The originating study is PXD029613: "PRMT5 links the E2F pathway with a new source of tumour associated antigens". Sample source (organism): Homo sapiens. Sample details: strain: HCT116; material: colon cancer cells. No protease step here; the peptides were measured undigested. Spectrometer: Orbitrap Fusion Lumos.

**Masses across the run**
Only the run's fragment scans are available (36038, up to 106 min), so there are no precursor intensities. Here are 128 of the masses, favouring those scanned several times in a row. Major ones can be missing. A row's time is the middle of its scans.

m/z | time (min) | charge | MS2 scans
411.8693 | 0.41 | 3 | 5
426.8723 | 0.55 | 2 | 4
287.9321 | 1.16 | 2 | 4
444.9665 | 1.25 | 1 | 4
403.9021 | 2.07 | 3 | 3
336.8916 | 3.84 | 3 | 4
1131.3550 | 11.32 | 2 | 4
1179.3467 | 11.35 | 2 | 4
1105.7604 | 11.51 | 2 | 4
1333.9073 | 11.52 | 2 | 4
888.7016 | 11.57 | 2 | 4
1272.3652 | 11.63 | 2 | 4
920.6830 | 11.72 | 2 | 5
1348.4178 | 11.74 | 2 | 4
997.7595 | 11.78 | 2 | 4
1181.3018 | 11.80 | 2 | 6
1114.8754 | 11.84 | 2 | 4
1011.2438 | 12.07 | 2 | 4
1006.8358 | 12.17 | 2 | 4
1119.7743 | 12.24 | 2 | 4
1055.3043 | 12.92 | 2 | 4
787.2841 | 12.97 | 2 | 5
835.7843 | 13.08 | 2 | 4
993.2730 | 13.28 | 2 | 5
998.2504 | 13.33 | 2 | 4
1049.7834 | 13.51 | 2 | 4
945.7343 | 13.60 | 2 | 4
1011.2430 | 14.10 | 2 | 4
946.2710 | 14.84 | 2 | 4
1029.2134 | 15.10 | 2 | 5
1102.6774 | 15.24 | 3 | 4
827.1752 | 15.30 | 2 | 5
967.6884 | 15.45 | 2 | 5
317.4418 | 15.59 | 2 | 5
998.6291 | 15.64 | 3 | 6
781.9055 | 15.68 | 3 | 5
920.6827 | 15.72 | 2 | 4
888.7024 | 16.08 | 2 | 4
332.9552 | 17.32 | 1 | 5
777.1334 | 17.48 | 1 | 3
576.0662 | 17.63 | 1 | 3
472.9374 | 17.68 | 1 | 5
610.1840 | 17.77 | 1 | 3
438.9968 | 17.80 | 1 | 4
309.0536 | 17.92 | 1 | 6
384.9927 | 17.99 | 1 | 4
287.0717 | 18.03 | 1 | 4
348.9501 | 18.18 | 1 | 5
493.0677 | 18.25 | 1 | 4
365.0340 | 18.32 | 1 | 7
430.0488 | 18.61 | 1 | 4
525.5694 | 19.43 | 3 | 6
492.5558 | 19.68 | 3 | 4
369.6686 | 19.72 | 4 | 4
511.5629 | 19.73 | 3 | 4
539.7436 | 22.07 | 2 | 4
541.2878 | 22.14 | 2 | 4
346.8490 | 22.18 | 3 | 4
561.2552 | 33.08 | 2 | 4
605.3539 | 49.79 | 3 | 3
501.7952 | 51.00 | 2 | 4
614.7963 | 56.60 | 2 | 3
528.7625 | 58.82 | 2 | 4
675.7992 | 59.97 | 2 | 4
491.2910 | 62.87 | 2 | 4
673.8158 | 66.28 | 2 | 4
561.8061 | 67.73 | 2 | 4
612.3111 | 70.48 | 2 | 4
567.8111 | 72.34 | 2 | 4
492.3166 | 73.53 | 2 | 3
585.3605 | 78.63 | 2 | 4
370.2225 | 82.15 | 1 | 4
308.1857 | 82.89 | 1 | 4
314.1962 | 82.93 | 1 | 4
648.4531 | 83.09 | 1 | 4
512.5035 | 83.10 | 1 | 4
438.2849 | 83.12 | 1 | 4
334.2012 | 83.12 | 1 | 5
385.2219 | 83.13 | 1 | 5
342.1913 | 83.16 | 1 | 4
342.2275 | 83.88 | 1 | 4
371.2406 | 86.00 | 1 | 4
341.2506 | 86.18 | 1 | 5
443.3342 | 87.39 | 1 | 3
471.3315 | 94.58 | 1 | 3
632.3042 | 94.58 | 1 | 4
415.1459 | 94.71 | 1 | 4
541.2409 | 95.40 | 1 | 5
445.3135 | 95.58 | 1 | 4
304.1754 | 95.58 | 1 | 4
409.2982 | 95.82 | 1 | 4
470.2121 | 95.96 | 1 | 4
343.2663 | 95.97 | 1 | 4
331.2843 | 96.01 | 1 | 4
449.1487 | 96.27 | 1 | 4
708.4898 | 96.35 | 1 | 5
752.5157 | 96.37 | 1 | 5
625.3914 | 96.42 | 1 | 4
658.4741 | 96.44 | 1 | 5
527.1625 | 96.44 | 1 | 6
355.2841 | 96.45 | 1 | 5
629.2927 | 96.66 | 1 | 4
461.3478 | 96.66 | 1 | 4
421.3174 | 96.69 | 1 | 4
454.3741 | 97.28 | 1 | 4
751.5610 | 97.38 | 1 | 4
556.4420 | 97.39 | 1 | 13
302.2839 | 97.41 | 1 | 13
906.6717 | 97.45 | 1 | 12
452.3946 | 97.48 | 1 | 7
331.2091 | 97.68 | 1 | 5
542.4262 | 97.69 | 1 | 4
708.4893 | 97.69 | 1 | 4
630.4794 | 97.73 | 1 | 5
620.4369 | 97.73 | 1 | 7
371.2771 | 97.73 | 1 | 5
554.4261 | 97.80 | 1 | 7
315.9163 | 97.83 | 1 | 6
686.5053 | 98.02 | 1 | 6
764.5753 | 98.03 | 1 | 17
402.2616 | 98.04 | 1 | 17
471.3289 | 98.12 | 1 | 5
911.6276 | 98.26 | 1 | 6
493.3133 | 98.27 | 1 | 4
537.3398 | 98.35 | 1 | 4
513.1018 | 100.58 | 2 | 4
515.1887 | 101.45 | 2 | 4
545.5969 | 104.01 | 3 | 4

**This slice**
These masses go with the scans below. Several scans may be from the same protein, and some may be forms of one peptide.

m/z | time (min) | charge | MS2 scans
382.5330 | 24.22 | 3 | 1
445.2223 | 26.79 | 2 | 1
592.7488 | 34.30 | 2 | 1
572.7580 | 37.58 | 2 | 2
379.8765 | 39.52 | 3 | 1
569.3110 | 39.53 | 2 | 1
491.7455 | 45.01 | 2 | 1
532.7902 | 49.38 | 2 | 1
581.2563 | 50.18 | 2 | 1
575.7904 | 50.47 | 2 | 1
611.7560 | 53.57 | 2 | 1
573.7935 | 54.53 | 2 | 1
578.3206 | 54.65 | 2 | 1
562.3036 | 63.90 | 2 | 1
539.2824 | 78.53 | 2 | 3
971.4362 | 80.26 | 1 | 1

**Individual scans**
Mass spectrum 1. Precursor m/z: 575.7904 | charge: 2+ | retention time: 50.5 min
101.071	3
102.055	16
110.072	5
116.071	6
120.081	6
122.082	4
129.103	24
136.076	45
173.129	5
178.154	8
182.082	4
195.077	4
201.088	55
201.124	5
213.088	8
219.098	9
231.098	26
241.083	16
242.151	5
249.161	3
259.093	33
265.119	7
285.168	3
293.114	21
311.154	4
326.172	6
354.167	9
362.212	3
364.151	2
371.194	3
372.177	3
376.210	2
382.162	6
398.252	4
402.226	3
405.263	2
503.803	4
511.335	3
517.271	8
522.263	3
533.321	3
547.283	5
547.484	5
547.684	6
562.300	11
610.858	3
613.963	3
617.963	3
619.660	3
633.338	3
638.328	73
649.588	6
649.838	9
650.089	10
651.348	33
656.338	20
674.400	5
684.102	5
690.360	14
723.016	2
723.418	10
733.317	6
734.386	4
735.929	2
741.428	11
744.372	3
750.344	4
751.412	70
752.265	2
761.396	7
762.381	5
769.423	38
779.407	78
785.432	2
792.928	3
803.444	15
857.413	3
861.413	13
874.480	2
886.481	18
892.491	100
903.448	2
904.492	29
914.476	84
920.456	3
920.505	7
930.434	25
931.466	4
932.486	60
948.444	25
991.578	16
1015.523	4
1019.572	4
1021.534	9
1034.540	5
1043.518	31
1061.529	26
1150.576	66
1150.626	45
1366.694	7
Putative IDs:
  EEIQRLYEA | 0.99
Protein: Calcineurin-binding protein cabin-1 (CABIN1, Q9Y6J0)
Annotated peaks:
| m/z | ion |
|---|---|
| 101.07 | imm Q |
| 102.06 | a1 |
| 136.08 | imm Y |
| 201.09 | y2-H2O |
| 219.10 | y2 |
| 231.10 | a2 |
| 241.08 | b2-H2O |
| 242.15 | IQ internal |
| 259.09 | b2 |
| 265.12 | YE-CO internal |
| 285.17 | QR internal |
| 293.11 | YE internal |
| 354.17 | b3-H2O |
| 364.15 | y3-H2O |
| 371.19 | EIQ internal |
| 372.18 | b3 |
| 376.21 | b6-H2O(2+) |
| 382.16 | y3 |
| 398.25 | IQR internal |
| 511.34 | IQRL internal |
| 522.26 | b8-H2O(2+) |
| 562.30 | RLYE internal |
| 633.34 | y5-H2O |
| 638.33 | b5-H2O |
| 651.35 | y5 |
| 656.34 | b5 |
| 741.43 | a6 |
| 751.41 | b6-H2O |
| 761.40 | y6-H2O |
| 762.38 | y6-NH3 |
| 769.42 | b6 |
| 779.41 | y6 |
| 874.48 | y7-H2O |
| 892.49 | y7 |
| 904.49 | a7 |
| 914.48 | b7-H2O |
| 932.49 | b7 |
| 1021.53 | y8 |
| 1043.52 | b8-H2O |
| 1061.53 | b8 |
| 1150.58 | precursor |

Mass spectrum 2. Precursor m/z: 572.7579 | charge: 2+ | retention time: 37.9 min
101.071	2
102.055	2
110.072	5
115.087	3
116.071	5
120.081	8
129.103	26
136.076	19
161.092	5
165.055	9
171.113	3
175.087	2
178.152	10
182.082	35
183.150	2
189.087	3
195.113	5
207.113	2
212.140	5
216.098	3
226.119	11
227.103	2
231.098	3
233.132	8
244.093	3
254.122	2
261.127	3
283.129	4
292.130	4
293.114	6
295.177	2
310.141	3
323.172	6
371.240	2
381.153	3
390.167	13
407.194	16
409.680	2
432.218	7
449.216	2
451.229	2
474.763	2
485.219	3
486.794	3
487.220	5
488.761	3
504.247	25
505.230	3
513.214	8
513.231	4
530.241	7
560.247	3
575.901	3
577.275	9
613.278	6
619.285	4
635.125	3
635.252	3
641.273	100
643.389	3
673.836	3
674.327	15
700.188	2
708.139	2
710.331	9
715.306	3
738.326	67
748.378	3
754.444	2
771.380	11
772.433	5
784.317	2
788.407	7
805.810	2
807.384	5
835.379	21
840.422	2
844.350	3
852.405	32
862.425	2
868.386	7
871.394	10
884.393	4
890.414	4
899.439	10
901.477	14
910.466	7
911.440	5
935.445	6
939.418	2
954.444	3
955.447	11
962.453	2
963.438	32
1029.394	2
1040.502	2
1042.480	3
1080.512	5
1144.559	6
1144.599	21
Putative IDs:
  M[Oxidation]LDHQPPQY | 0.99
Protein: SWI/SNF-related matrix-associated actin-dependent regulator of chromatin subfamily D member 2 (SMARCD2, Q92925)
Annotated peaks:
| m/z | ion |
|---|---|
| 101.07 | imm Q |
| 110.07 | imm H |
| 136.08 | imm Y |
| 182.08 | y1 |
| 195.11 | PP internal |
| 226.12 | QP internal |
| 233.13 | a2 |
| 261.13 | b2 |
| 292.13 | y2-H2O |
| 293.11 | y2-NH3 |
| 310.14 | y2 |
| 323.17 | QPP internal |
| 381.15 | DHQ internal |
| 390.17 | y3-NH3 |
| 407.19 | y3 |
| 409.68 | b7-NH3(2+) |
| 449.22 | b4-CH4SO |
| 451.23 | QPPQ internal |
| 485.22 | a4 |
| 487.22 | y4-NH3 |
| 504.25 | y4 |
| 513.21 | b4 |
| 577.28 | b5-CH4SO |
| 613.28 | a5 |
| 641.27 | b5 |
| 674.33 | b6-CH4SO |
| 710.33 | a6 |
| 738.33 | b6 |
| 771.38 | b7-CH4SO |
| 807.38 | a7 |
| 835.38 | b7 |
| 884.39 | y7 |
| 899.44 | b8-CH4SO |
| 935.45 | a8 |
| 963.44 | b8 |

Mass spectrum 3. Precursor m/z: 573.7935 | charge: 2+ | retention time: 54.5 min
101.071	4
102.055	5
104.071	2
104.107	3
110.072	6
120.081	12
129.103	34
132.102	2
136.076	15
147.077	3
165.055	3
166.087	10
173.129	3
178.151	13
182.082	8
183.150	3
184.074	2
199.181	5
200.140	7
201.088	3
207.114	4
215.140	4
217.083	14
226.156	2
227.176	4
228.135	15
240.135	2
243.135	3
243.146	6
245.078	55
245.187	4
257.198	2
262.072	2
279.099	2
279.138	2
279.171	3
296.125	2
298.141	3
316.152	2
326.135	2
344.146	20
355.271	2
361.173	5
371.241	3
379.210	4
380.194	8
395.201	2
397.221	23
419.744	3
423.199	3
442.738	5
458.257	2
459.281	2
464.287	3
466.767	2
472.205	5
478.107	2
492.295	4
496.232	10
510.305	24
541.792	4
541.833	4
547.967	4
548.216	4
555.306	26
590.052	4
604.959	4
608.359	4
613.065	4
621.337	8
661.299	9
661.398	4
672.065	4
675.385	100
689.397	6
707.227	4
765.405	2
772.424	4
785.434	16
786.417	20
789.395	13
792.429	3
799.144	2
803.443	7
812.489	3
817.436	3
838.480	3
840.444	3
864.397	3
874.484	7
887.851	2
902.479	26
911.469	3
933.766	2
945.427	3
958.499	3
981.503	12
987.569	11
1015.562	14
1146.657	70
Putative IDs:
  DEVQPNGKIF | 0.99
Protein: Fatty acid CoA ligase Acsl3 (ACSL3, O95573)
Annotated peaks:
| m/z | ion |
|---|---|
| 101.07 | imm Q |
| 102.06 | imm E |
| 120.08 | imm F |
| 166.09 | y1 |
| 217.08 | a2 |
| 245.08 | b2 |
| 279.17 | y2 |
| 316.15 | a3 |
| 326.14 | b3-H2O |
| 344.15 | b3 |
| 397.22 | PNGK internal |
| 464.29 | y4 |
| 472.21 | b4 |
| 510.31 | PNGKI internal |
| 675.39 | y6 |
| 786.42 | y7-NH3 |
| 803.44 | y7 |
| 981.50 | b9 |

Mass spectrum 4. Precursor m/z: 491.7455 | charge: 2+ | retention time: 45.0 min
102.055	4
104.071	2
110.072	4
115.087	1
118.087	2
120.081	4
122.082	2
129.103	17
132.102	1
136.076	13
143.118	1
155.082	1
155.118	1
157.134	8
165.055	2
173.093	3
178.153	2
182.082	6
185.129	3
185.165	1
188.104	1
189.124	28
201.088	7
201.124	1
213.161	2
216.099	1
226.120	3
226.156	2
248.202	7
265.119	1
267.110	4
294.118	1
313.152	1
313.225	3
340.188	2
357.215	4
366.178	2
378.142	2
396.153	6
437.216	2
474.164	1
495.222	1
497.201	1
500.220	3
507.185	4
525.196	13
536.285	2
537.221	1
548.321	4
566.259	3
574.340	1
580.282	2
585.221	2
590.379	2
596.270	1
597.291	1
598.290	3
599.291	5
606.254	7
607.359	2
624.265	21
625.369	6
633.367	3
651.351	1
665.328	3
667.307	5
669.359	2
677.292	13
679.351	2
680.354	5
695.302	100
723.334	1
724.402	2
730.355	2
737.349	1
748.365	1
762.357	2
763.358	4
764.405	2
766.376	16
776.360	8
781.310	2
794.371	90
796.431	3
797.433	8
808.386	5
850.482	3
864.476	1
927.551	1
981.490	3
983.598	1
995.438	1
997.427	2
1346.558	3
Putative IDs:
  EEHEVAVLG | 0.99
Protein: Interferon-induced transmembrane protein 3 (IFITM3, Q01628) (or a close relative)
Annotated peaks:
| m/z | ion |
|---|---|
| 102.06 | a1 |
| 110.07 | imm H |
| 185.17 | VL-CO internal |
| 189.12 | y2 |
| 213.16 | VL internal |
| 267.11 | EH internal |
| 366.18 | HEV internal |
| 378.14 | b3-H2O |
| 396.15 | b3 |
| 437.22 | HEVA internal |
| 495.22 | EHEV internal |
| 497.20 | a4 |
| 507.19 | b4-H2O |
| 525.20 | b4 |
| 596.27 | a5 |
| 606.25 | b5-H2O |
| 624.27 | b5 |
| 667.31 | a6 |
| 677.29 | b6-H2O |
| 695.30 | b6 |
| 724.40 | y7 |
| 766.38 | a7 |
| 776.36 | b7-H2O |
| 794.37 | b7 |
Probably mixed in: KIAPNTPQL (2+, m/z 491.29): y1 132.10, b3 313.23, y3 357.22, b6 625.37, y6 669.36, b8 850.48

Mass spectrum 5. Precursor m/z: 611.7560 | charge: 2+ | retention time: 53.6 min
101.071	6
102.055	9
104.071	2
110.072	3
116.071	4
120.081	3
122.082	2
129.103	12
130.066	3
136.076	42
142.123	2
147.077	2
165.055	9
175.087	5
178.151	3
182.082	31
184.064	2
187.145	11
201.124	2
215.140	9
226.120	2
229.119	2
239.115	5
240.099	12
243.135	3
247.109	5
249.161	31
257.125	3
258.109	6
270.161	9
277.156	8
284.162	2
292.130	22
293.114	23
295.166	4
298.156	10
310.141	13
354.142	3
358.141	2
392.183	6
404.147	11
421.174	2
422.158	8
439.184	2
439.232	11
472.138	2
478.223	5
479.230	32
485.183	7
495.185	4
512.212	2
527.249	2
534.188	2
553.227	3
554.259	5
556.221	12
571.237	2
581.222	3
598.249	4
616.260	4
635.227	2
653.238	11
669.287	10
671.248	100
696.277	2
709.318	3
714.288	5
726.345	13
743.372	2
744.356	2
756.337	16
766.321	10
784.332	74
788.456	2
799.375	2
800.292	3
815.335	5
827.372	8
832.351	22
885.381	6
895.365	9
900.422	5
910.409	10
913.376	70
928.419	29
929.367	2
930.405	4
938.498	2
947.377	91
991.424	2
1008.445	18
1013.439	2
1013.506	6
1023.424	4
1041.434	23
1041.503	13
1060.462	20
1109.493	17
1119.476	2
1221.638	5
Putative IDs:
  HTDMADIEQY | 0.99
Protein: N-acetylaspartate synthetase (NAT8L, Q8N9F0)
Annotated peaks:
| m/z | ion |
|---|---|
| 101.07 | imm Q |
| 102.06 | imm E |
| 110.07 | imm H |
| 136.08 | imm Y |
| 182.08 | y1 |
| 201.12 | DI-CO internal |
| 215.14 | IE-CO internal |
| 229.12 | DI internal |
| 239.12 | b2 |
| 240.10 | EQ-H2O internal |
| 243.14 | IE internal |
| 258.11 | EQ internal |
| 292.13 | y2-H2O |
| 293.11 | y2-NH3 |
| 310.14 | y2 |
| 354.14 | b3 |
| 421.17 | y3-H2O |
| 422.16 | y3-NH3 |
| 439.18 | y3 |
| 485.18 | b4 |
| 512.21 | b9-H2O(2+) |
| 556.22 | b5 |
| 653.24 | b6-H2O |
| 671.25 | b6 |
| 756.34 | a7 |
| 766.32 | b7-H2O |
| 784.33 | b7 |
| 885.38 | a8 |
| 895.37 | b8-H2O |
| 913.38 | b8 |
| 1013.44 | a9 |
| 1023.42 | b9-H2O |
| 1041.43 | b9 |

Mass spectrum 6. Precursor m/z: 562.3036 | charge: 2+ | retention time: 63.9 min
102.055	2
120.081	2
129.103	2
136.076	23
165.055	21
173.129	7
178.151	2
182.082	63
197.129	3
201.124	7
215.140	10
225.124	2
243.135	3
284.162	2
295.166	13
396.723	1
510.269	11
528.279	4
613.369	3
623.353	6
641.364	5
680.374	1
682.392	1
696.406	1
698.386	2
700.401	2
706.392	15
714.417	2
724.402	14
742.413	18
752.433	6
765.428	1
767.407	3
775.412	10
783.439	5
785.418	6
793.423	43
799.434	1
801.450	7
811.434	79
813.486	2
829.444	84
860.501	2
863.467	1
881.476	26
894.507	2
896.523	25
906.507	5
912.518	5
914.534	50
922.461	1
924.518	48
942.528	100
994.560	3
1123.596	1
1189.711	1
Putative IDs:
  ELERLTSLY | 0.99
Protein: DnaJ homolog subfamily B member 14 (DNAJB14, Q8TBM8)
Annotated peaks:
| m/z | ion |
|---|---|
| 102.06 | a1 |
| 136.08 | imm Y |
| 173.13 | SL-CO internal |
| 182.08 | y1 |
| 201.12 | SL internal |
| 215.14 | a2 |
| 225.12 | b2-H2O |
| 243.14 | b2 |
| 295.17 | y2 |
| 510.27 | b4-H2O |
| 528.28 | b4 |
| 613.37 | a5 |
| 623.35 | b5-H2O |
| 641.36 | b5 |
| 714.42 | a6 |
| 724.40 | b6-H2O |
| 742.41 | b6 |
| 752.43 | y6 |
| 801.45 | a7 |
| 811.43 | b7-H2O |
| 829.44 | b7 |
| 863.47 | y7-H2O |
| 881.48 | y7 |
| 914.53 | a8 |
| 924.52 | b8-H2O |
| 942.53 | b8 |
| 994.56 | y8 |
| 1123.60 | precursor |

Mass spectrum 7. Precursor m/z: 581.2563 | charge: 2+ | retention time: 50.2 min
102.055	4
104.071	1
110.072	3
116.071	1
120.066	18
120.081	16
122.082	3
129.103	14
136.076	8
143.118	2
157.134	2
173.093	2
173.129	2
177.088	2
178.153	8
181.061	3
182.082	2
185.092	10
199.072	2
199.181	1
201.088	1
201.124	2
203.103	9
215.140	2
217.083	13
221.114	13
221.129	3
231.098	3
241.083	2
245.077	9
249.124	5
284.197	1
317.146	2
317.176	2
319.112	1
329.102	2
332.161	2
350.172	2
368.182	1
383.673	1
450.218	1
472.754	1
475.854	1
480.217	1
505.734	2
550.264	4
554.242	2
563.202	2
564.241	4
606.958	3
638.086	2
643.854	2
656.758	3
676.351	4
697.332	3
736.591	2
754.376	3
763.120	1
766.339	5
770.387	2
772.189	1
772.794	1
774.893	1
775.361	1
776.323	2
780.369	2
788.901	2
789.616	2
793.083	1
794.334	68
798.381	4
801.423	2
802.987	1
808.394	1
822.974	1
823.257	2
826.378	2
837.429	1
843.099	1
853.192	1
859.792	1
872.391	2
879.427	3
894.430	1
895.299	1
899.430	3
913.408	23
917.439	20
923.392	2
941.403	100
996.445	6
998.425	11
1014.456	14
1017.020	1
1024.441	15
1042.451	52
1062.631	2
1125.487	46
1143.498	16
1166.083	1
Putative IDs:
  DEYRTEFTT | 0.99
Protein: Hepatocyte growth factor receptor (MET, P08581)
Annotated peaks:
| m/z | ion |
|---|---|
| 102.06 | y1-H2O |
| 120.07 | y1 |
| 120.08 | imm F |
| 136.08 | imm Y |
| 203.10 | y2-H2O |
| 217.08 | a2 |
| 221.11 | y2 |
| 221.13 | FT-CO internal |
| 231.10 | TE internal |
| 245.08 | b2 |
| 249.12 | FT internal |
| 350.17 | y3-H2O |
| 368.18 | y3 |
| 450.22 | y7-H2O(2+) |
| 550.26 | EYRT internal |
| 564.24 | b4 |
| 754.38 | y6 |
| 766.34 | a6 |
| 776.32 | b6-H2O |
| 794.33 | b6 |
| 899.43 | y7-H2O |
| 913.41 | a7 |
| 917.44 | y7 |
| 923.39 | b7-H2O |
| 941.40 | b7 |
| 1014.46 | a8 |
| 1024.44 | b8-H2O |
| 1042.45 | b8 |

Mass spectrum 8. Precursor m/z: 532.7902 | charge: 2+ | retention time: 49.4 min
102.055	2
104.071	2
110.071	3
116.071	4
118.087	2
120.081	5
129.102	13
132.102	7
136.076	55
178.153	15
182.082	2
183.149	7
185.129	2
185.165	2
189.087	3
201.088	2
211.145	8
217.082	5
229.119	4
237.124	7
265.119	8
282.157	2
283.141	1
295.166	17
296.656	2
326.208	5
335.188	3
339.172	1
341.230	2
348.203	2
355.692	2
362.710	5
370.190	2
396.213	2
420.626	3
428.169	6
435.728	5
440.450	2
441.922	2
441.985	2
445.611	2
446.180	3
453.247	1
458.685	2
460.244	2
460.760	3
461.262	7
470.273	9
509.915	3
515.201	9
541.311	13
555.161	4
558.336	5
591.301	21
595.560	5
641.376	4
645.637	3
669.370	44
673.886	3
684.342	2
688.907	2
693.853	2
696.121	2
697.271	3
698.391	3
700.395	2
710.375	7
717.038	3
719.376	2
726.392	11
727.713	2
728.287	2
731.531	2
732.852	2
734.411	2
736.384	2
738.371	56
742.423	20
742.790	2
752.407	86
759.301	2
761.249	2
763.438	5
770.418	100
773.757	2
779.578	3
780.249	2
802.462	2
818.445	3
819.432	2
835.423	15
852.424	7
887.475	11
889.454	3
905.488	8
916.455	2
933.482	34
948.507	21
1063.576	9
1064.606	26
Putative IDs:
  RLAEAQTYL | 0.99
Protein: Antiviral innate immune response effector IFIT1 (IFIT1, P09914) (or a close relative)
Annotated peaks:
| m/z | ion |
|---|---|
| 102.06 | imm E |
| 132.10 | y1 |
| 136.08 | imm Y |
| 185.13 | LA internal |
| 201.09 | AE internal |
| 237.12 | TY-CO internal |
| 265.12 | TY internal |
| 295.17 | y2 |
| 335.19 | b6(2+) |
| 341.23 | b3 |
| 396.21 | y3 |
| 453.25 | b4-NH3 |
| 470.27 | b4 |
| 541.31 | b5 |
| 641.38 | a6 |
| 669.37 | b6 |
| 742.42 | a7 |
| 752.41 | b7-H2O |
| 770.42 | b7 |
| 905.49 | a8 |
| 916.46 | b8-NH3 |
| 933.48 | b8 |

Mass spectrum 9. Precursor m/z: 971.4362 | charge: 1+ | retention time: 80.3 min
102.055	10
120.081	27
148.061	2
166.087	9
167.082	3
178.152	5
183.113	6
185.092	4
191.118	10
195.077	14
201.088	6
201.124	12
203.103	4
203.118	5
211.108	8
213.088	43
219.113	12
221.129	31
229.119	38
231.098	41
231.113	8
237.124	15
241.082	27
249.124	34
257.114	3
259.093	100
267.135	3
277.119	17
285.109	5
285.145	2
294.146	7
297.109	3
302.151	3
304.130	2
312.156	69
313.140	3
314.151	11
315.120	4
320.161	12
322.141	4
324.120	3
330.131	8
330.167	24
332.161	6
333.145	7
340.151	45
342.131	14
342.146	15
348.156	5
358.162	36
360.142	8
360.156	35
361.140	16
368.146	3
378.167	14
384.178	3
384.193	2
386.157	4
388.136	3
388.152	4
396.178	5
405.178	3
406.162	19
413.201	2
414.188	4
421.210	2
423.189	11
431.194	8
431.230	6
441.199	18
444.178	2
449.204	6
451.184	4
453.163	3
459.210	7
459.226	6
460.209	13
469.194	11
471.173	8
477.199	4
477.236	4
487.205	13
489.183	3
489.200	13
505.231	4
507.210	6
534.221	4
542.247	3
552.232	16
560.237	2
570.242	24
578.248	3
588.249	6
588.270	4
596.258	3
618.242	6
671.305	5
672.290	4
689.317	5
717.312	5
Putative IDs:
  EEVETFAF | 0.99
Protein: Heat shock protein HSP 90-beta (HSP90AB1, P08238) (or a close relative)
Annotated peaks:
| m/z | ion |
|---|---|
| 102.06 | a1 |
| 120.08 | imm F |
| 166.09 | y1 |
| 219.11 | y2-H2O |
| 231.10 | a2 |
| 237.12 | y2 |
| 259.09 | b2 |
| 302.15 | TFA-H2O internal |
| 320.16 | TFA internal |
| 330.17 | a3 |
| 358.16 | b3 |
| 360.16 | ETF-H2O internal |
| 378.17 | ETF internal |
| 384.19 | y3 |
| 449.20 | ETFA internal |
| 459.21 | a4 |
| 469.19 | b4-H2O |
| 477.24 | VETF internal |
| 487.21 | b4 |
| 570.24 | b5-H2O |
| 588.25 | b5 |
| 717.31 | b6-H2O |

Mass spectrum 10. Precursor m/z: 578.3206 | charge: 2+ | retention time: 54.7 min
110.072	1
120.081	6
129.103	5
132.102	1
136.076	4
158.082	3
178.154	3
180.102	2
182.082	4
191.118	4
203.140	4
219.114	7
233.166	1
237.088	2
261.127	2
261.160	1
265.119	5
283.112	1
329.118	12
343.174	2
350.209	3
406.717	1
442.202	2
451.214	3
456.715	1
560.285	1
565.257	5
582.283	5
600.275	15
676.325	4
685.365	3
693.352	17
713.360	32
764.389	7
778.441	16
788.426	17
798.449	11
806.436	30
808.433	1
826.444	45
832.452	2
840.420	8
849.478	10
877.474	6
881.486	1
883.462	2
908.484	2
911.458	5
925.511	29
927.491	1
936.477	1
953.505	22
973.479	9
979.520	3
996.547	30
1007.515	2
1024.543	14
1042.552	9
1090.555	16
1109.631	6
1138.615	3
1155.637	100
Putative IDs:
  RMYNKIFAI | 0.99
Protein: Hexokinase HKDC1 (HKDC1, Q2TB90)
Annotated peaks:
| m/z | ion |
|---|---|
| 120.08 | imm F |
| 132.10 | y1 |
| 136.08 | imm Y |
| 203.14 | y2 |
| 350.21 | y3 |
| 451.21 | b3 |
| 565.26 | b4 |
| 676.33 | b5-NH3 |
| 693.35 | b5 |
| 778.44 | a6 |
| 788.43 | b6-H2O |
| 806.44 | b6 |
| 925.51 | a7 |
| 936.48 | b7-NH3 |
| 953.51 | b7 |
| 996.55 | a8 |
| 1007.52 | b8-NH3 |
| 1024.54 | b8 |
| 1155.64 | precursor |

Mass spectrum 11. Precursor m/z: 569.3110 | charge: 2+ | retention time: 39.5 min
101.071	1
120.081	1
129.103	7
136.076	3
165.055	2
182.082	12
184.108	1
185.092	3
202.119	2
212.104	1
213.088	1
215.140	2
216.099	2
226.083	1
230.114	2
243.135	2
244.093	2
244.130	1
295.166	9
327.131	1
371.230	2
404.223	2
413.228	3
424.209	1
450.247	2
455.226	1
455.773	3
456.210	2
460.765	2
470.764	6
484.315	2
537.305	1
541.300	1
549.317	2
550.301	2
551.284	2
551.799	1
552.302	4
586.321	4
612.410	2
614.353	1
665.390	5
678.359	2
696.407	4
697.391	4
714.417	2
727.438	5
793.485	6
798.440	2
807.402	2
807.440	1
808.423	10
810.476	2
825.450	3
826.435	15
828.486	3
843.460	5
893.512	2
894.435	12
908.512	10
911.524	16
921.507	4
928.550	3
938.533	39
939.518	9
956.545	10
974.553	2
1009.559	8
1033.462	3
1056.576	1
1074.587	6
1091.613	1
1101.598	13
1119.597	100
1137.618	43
Putative IDs:
  QTDKLKELY | 0.99
Protein: Signal recognition particle subunit SRP72 (SRP72, O76094)
Annotated peaks:
| m/z | ion |
|---|---|
| 101.07 | a1 |
| 136.08 | imm Y |
| 182.08 | y1 |
| 202.12 | a2 |
| 212.10 | b2-H2O |
| 213.09 | b2-NH3 |
| 230.11 | b2 |
| 295.17 | y2 |
| 327.13 | b3-H2O |
| 371.23 | LKE internal |
| 413.23 | b7-H2O(2+) |
| 424.21 | y3 |
| 455.23 | b4-H2O |
| 456.21 | b4-NH3 |
| 484.32 | LKEL internal |
| 552.30 | y4 |
| 586.32 | b5 |
| 665.39 | y5 |
| 696.41 | b6-H2O |
| 697.39 | b6-NH3 |
| 714.42 | b6 |
| 793.49 | y6 |
| 825.45 | b7-H2O |
| 826.44 | b7-NH3 |
| 843.46 | b7 |
| 908.51 | y7 |
| 928.55 | a8 |
| 938.53 | b8-H2O |
| 939.52 | b8-NH3 |
| 956.55 | b8 |
| 1009.56 | y8 |
| 1137.62 | precursor |
Probably mixed in: NESEEVRQF (2+, m/z 569.26): b2 244.09, y3 450.25, y4 549.32, y5 678.36, y6 807.40, y7 894.44

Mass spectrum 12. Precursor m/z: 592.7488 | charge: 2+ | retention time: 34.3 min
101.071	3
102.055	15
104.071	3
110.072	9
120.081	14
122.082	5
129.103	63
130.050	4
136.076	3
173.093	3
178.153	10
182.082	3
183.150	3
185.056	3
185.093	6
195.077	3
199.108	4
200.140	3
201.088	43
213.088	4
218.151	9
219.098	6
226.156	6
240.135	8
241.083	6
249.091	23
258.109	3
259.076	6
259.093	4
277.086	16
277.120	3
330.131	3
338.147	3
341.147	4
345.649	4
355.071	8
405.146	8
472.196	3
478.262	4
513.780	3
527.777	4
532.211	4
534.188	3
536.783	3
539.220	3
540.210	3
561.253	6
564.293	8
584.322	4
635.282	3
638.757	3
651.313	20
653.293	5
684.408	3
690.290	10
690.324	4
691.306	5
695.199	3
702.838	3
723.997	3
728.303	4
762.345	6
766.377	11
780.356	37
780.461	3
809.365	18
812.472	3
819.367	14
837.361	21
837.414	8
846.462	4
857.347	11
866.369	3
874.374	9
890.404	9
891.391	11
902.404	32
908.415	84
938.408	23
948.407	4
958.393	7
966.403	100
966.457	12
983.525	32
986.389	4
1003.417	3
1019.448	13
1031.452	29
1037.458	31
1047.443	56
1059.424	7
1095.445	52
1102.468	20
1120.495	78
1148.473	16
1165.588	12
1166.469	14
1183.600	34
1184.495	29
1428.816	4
Putative IDs:
  M[Oxidation]EQERFEEA | 0.99
Protein: Clusterin-associated protein 1 (CLUAP1, Q96AJ1)
Annotated peaks:
| m/z | ion |
|---|---|
| 101.07 | imm Q |
| 102.06 | imm E |
| 120.08 | imm F |
| 201.09 | y2-H2O |
| 213.09 | b2-CH4SO |
| 219.10 | y2 |
| 241.08 | EE-H2O internal |
| 249.09 | a2 |
| 258.11 | EQ internal |
| 259.08 | b2-H2O |
| 259.09 | EE internal |
| 277.09 | b2 |
| 277.12 | FE internal |
| 330.13 | y3-H2O |
| 341.15 | b3-CH4SO |
| 345.65 | b5(2+) |
| 405.15 | b3 |
| 534.19 | b4 |
| 539.22 | b8-H2O(2+) |
| 651.31 | y5 |
| 690.29 | b5 |
| 762.35 | y6-H2O |
| 780.36 | y6 |
| 809.37 | a6 |
| 837.36 | b6 |
| 890.40 | y7-H2O |
| 891.39 | y7-NH3 |
| 902.40 | b7-CH4SO |
| 908.42 | y7 |
| 938.41 | a7 |
| 966.40 | b7 |
| 1019.45 | y8-H2O |
| 1031.45 | b8-CH4SO |
| 1037.46 | y8 |
| 1095.45 | b8 |
| 1184.50 | precursor |

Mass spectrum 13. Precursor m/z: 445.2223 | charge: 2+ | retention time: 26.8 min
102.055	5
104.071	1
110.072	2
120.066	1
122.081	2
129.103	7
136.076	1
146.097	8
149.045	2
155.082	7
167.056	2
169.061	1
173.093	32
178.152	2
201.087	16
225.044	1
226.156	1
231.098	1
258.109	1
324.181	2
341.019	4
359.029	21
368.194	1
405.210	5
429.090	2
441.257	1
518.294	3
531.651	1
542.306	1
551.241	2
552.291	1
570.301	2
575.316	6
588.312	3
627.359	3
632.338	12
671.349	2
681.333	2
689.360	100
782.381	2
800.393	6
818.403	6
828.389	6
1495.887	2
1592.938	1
Putative IDs:
  AEGGGLRET | 0.99
Protein: RNA exonuclease 1 homolog (REXO1, Q8N1G1)
Annotated peaks:
| m/z | ion |
|---|---|
| 102.06 | y1-H2O |
| 120.07 | y1 |
| 173.09 | a2 |
| 201.09 | b2 |
| 231.10 | y2-H2O |
| 258.11 | b3 |
| 405.21 | y3 |
| 518.29 | y4 |
| 575.32 | y5 |
| 632.34 | y6 |
| 671.35 | y7-H2O |
| 689.36 | y7 |
| 800.39 | y8-H2O |
| 818.40 | y8 |

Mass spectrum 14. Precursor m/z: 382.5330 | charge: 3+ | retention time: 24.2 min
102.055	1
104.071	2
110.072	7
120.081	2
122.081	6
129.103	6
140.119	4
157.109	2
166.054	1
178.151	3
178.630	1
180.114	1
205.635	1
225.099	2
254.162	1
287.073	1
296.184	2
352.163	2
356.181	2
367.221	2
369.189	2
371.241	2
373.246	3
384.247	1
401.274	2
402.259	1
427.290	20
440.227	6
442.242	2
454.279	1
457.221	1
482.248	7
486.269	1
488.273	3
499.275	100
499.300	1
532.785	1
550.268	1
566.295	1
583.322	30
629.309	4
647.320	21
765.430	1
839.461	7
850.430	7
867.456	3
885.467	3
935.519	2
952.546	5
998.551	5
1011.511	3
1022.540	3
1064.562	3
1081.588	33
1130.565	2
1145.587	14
Putative IDs:
  RRADPDRLM[Oxidation] | 0.99
Protein: Junctional cadherin 5-associated protein (JCAD, Q9P266)
Annotated peaks:
| m/z | ion |
|---|---|
| 102.06 | y1-CH4SO |
| 157.11 | b2(2+) |
| 166.05 | y1 |
| 296.18 | b2-NH3 |
| 356.18 | b6(2+) |
| 367.22 | b3-NH3 |
| 369.19 | PDR internal |
| 371.24 | y3-CH4SO |
| 384.25 | b3 |
| 440.23 | RADP internal |
| 482.25 | b4-NH3 |
| 486.27 | y4-CH4SO |
| 499.28 | b4 |
| 550.27 | y4 |
| 583.32 | y5-CH4SO |
| 629.31 | y5-H2O |
| 647.32 | y5 |
| 839.46 | a7 |
| 850.43 | b7-NH3 |
| 867.46 | b7 |
| 1145.59 | precursor |

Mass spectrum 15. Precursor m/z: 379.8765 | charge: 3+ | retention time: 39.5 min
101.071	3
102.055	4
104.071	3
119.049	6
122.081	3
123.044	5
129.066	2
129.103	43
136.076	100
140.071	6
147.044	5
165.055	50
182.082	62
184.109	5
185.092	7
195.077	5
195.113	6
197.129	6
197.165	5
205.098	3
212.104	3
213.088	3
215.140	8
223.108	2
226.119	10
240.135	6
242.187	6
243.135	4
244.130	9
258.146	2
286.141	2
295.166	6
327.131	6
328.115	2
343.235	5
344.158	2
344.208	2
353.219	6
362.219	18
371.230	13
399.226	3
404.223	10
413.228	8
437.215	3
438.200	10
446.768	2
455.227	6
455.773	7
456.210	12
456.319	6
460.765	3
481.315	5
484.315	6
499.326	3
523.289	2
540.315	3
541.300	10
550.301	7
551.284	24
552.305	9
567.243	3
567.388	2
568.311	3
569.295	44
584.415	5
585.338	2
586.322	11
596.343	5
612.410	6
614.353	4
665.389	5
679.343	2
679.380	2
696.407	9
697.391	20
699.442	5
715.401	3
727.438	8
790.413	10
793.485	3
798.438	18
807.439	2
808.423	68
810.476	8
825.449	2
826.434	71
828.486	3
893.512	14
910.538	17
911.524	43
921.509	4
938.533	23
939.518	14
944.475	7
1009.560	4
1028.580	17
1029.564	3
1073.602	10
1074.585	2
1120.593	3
The same neutral mass as scan 11, at another charge and at about the same time. The peaks in common include scan 11's b5, y1, y2, y4, y5, y6 and y8.
Putative IDs:
  QTDKLKELY | 0.99
Protein: Signal recognition particle subunit SRP72 (SRP72, O76094)
Annotated peaks:
| m/z | ion |
|---|---|
| 101.07 | a1 |
| 102.06 | imm E |
| 136.08 | imm Y |
| 182.08 | y1 |
| 212.10 | b2-H2O |
| 213.09 | b2-NH3 |
| 215.14 | EL-CO internal |
| 240.14 | KE-H2O internal |
| 242.19 | KL internal |
| 243.14 | EL internal |
| 244.13 | DK internal |
| 258.15 | KE internal |
| 295.17 | y2 |
| 327.13 | b3-H2O |
| 328.12 | b3-NH3 |
| 353.22 | LKE-H2O internal |
| 371.23 | LKE internal |
| 413.23 | b7-H2O(2+) |
| 455.23 | b4-H2O |
| 456.21 | b4-NH3 |
| 484.32 | LKEL internal |
| 499.33 | KLKE internal |
| 552.31 | y4 |
| 568.31 | b5-H2O |
| 569.30 | b5-NH3 |
| 586.32 | b5 |
| 665.39 | y5 |
| 696.41 | b6-H2O |
| 697.39 | b6-NH3 |
| 793.49 | y6 |
| 825.45 | b7-H2O |
| 826.43 | b7-NH3 |
| 938.53 | b8-H2O |
| 939.52 | b8-NH3 |
| 1009.56 | y8 |

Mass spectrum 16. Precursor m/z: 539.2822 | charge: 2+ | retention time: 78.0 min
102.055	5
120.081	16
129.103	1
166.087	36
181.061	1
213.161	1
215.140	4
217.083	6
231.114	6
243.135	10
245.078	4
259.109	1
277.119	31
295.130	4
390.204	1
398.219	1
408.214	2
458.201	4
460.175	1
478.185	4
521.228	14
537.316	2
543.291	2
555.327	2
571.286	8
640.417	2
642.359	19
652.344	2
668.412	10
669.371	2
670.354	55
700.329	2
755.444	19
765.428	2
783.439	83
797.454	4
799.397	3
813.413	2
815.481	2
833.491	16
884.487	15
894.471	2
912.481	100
Putative IDs:
  EDGRLVIEF | 0.80
  DEGRLVLEF | 0.10
Annotated peaks (best match):
| m/z | ion |
|---|---|
| 102.06 | a1 |
| 120.08 | imm F |
| 166.09 | y1 |
| 213.16 | LV internal |
| 215.14 | IE-CO internal |
| 217.08 | a2 |
| 243.14 | IE internal |
| 245.08 | b2 |
| 277.12 | y2-H2O |
| 295.13 | y2 |
| 390.20 | y3-H2O |
| 408.21 | y3 |
| 458.20 | b4 |
| 543.29 | a5 |
| 571.29 | b5 |
| 642.36 | a6 |
| 652.34 | b6-H2O |
| 670.35 | b6 |
| 755.44 | a7 |
| 765.43 | b7-H2O |
| 783.44 | b7 |
| 815.48 | y7-H2O |
| 833.49 | y7 |
| 884.49 | a8 |
| 894.47 | b8-H2O |
| 912.48 | b8 |

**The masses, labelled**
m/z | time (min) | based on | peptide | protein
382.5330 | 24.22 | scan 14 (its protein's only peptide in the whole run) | RRADPDRLM[Oxidation] | JCAD (rests on one peptide)
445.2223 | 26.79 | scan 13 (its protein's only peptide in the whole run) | AEGGGLRET | REXO1 (rests on one peptide)
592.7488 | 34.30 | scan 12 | M[Oxidation]EQERFEEA | CLUAP1
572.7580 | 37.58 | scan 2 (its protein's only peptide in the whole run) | M[Oxidation]LDHQPPQY | SMARCD2 (rests on one peptide)
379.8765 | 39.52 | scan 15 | QTDKLKELY | SRP72
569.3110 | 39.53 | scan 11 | QTDKLKELY | SRP72
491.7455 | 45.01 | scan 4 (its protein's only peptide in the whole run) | EEHEVAVLG | IFITM3 (or a close relative) (rests on one peptide)
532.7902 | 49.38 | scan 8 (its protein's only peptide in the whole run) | RLAEAQTYL | IFIT1 (or a close relative) (rests on one peptide)
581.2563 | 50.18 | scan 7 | DEYRTEFTT | MET
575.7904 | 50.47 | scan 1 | EEIQRLYEA | CABIN1
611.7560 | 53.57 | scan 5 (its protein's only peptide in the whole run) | HTDMADIEQY | NAT8L (rests on one peptide)
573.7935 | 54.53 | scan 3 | DEVQPNGKIF | ACSL3
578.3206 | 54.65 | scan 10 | RMYNKIFAI | HKDC1
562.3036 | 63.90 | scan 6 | ELERLTSLY | DNAJB14
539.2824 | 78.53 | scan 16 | EDGRLVIEF (uncertain) | -
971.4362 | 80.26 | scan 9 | EEVETFAF | HSP90AB1 (or a close relative)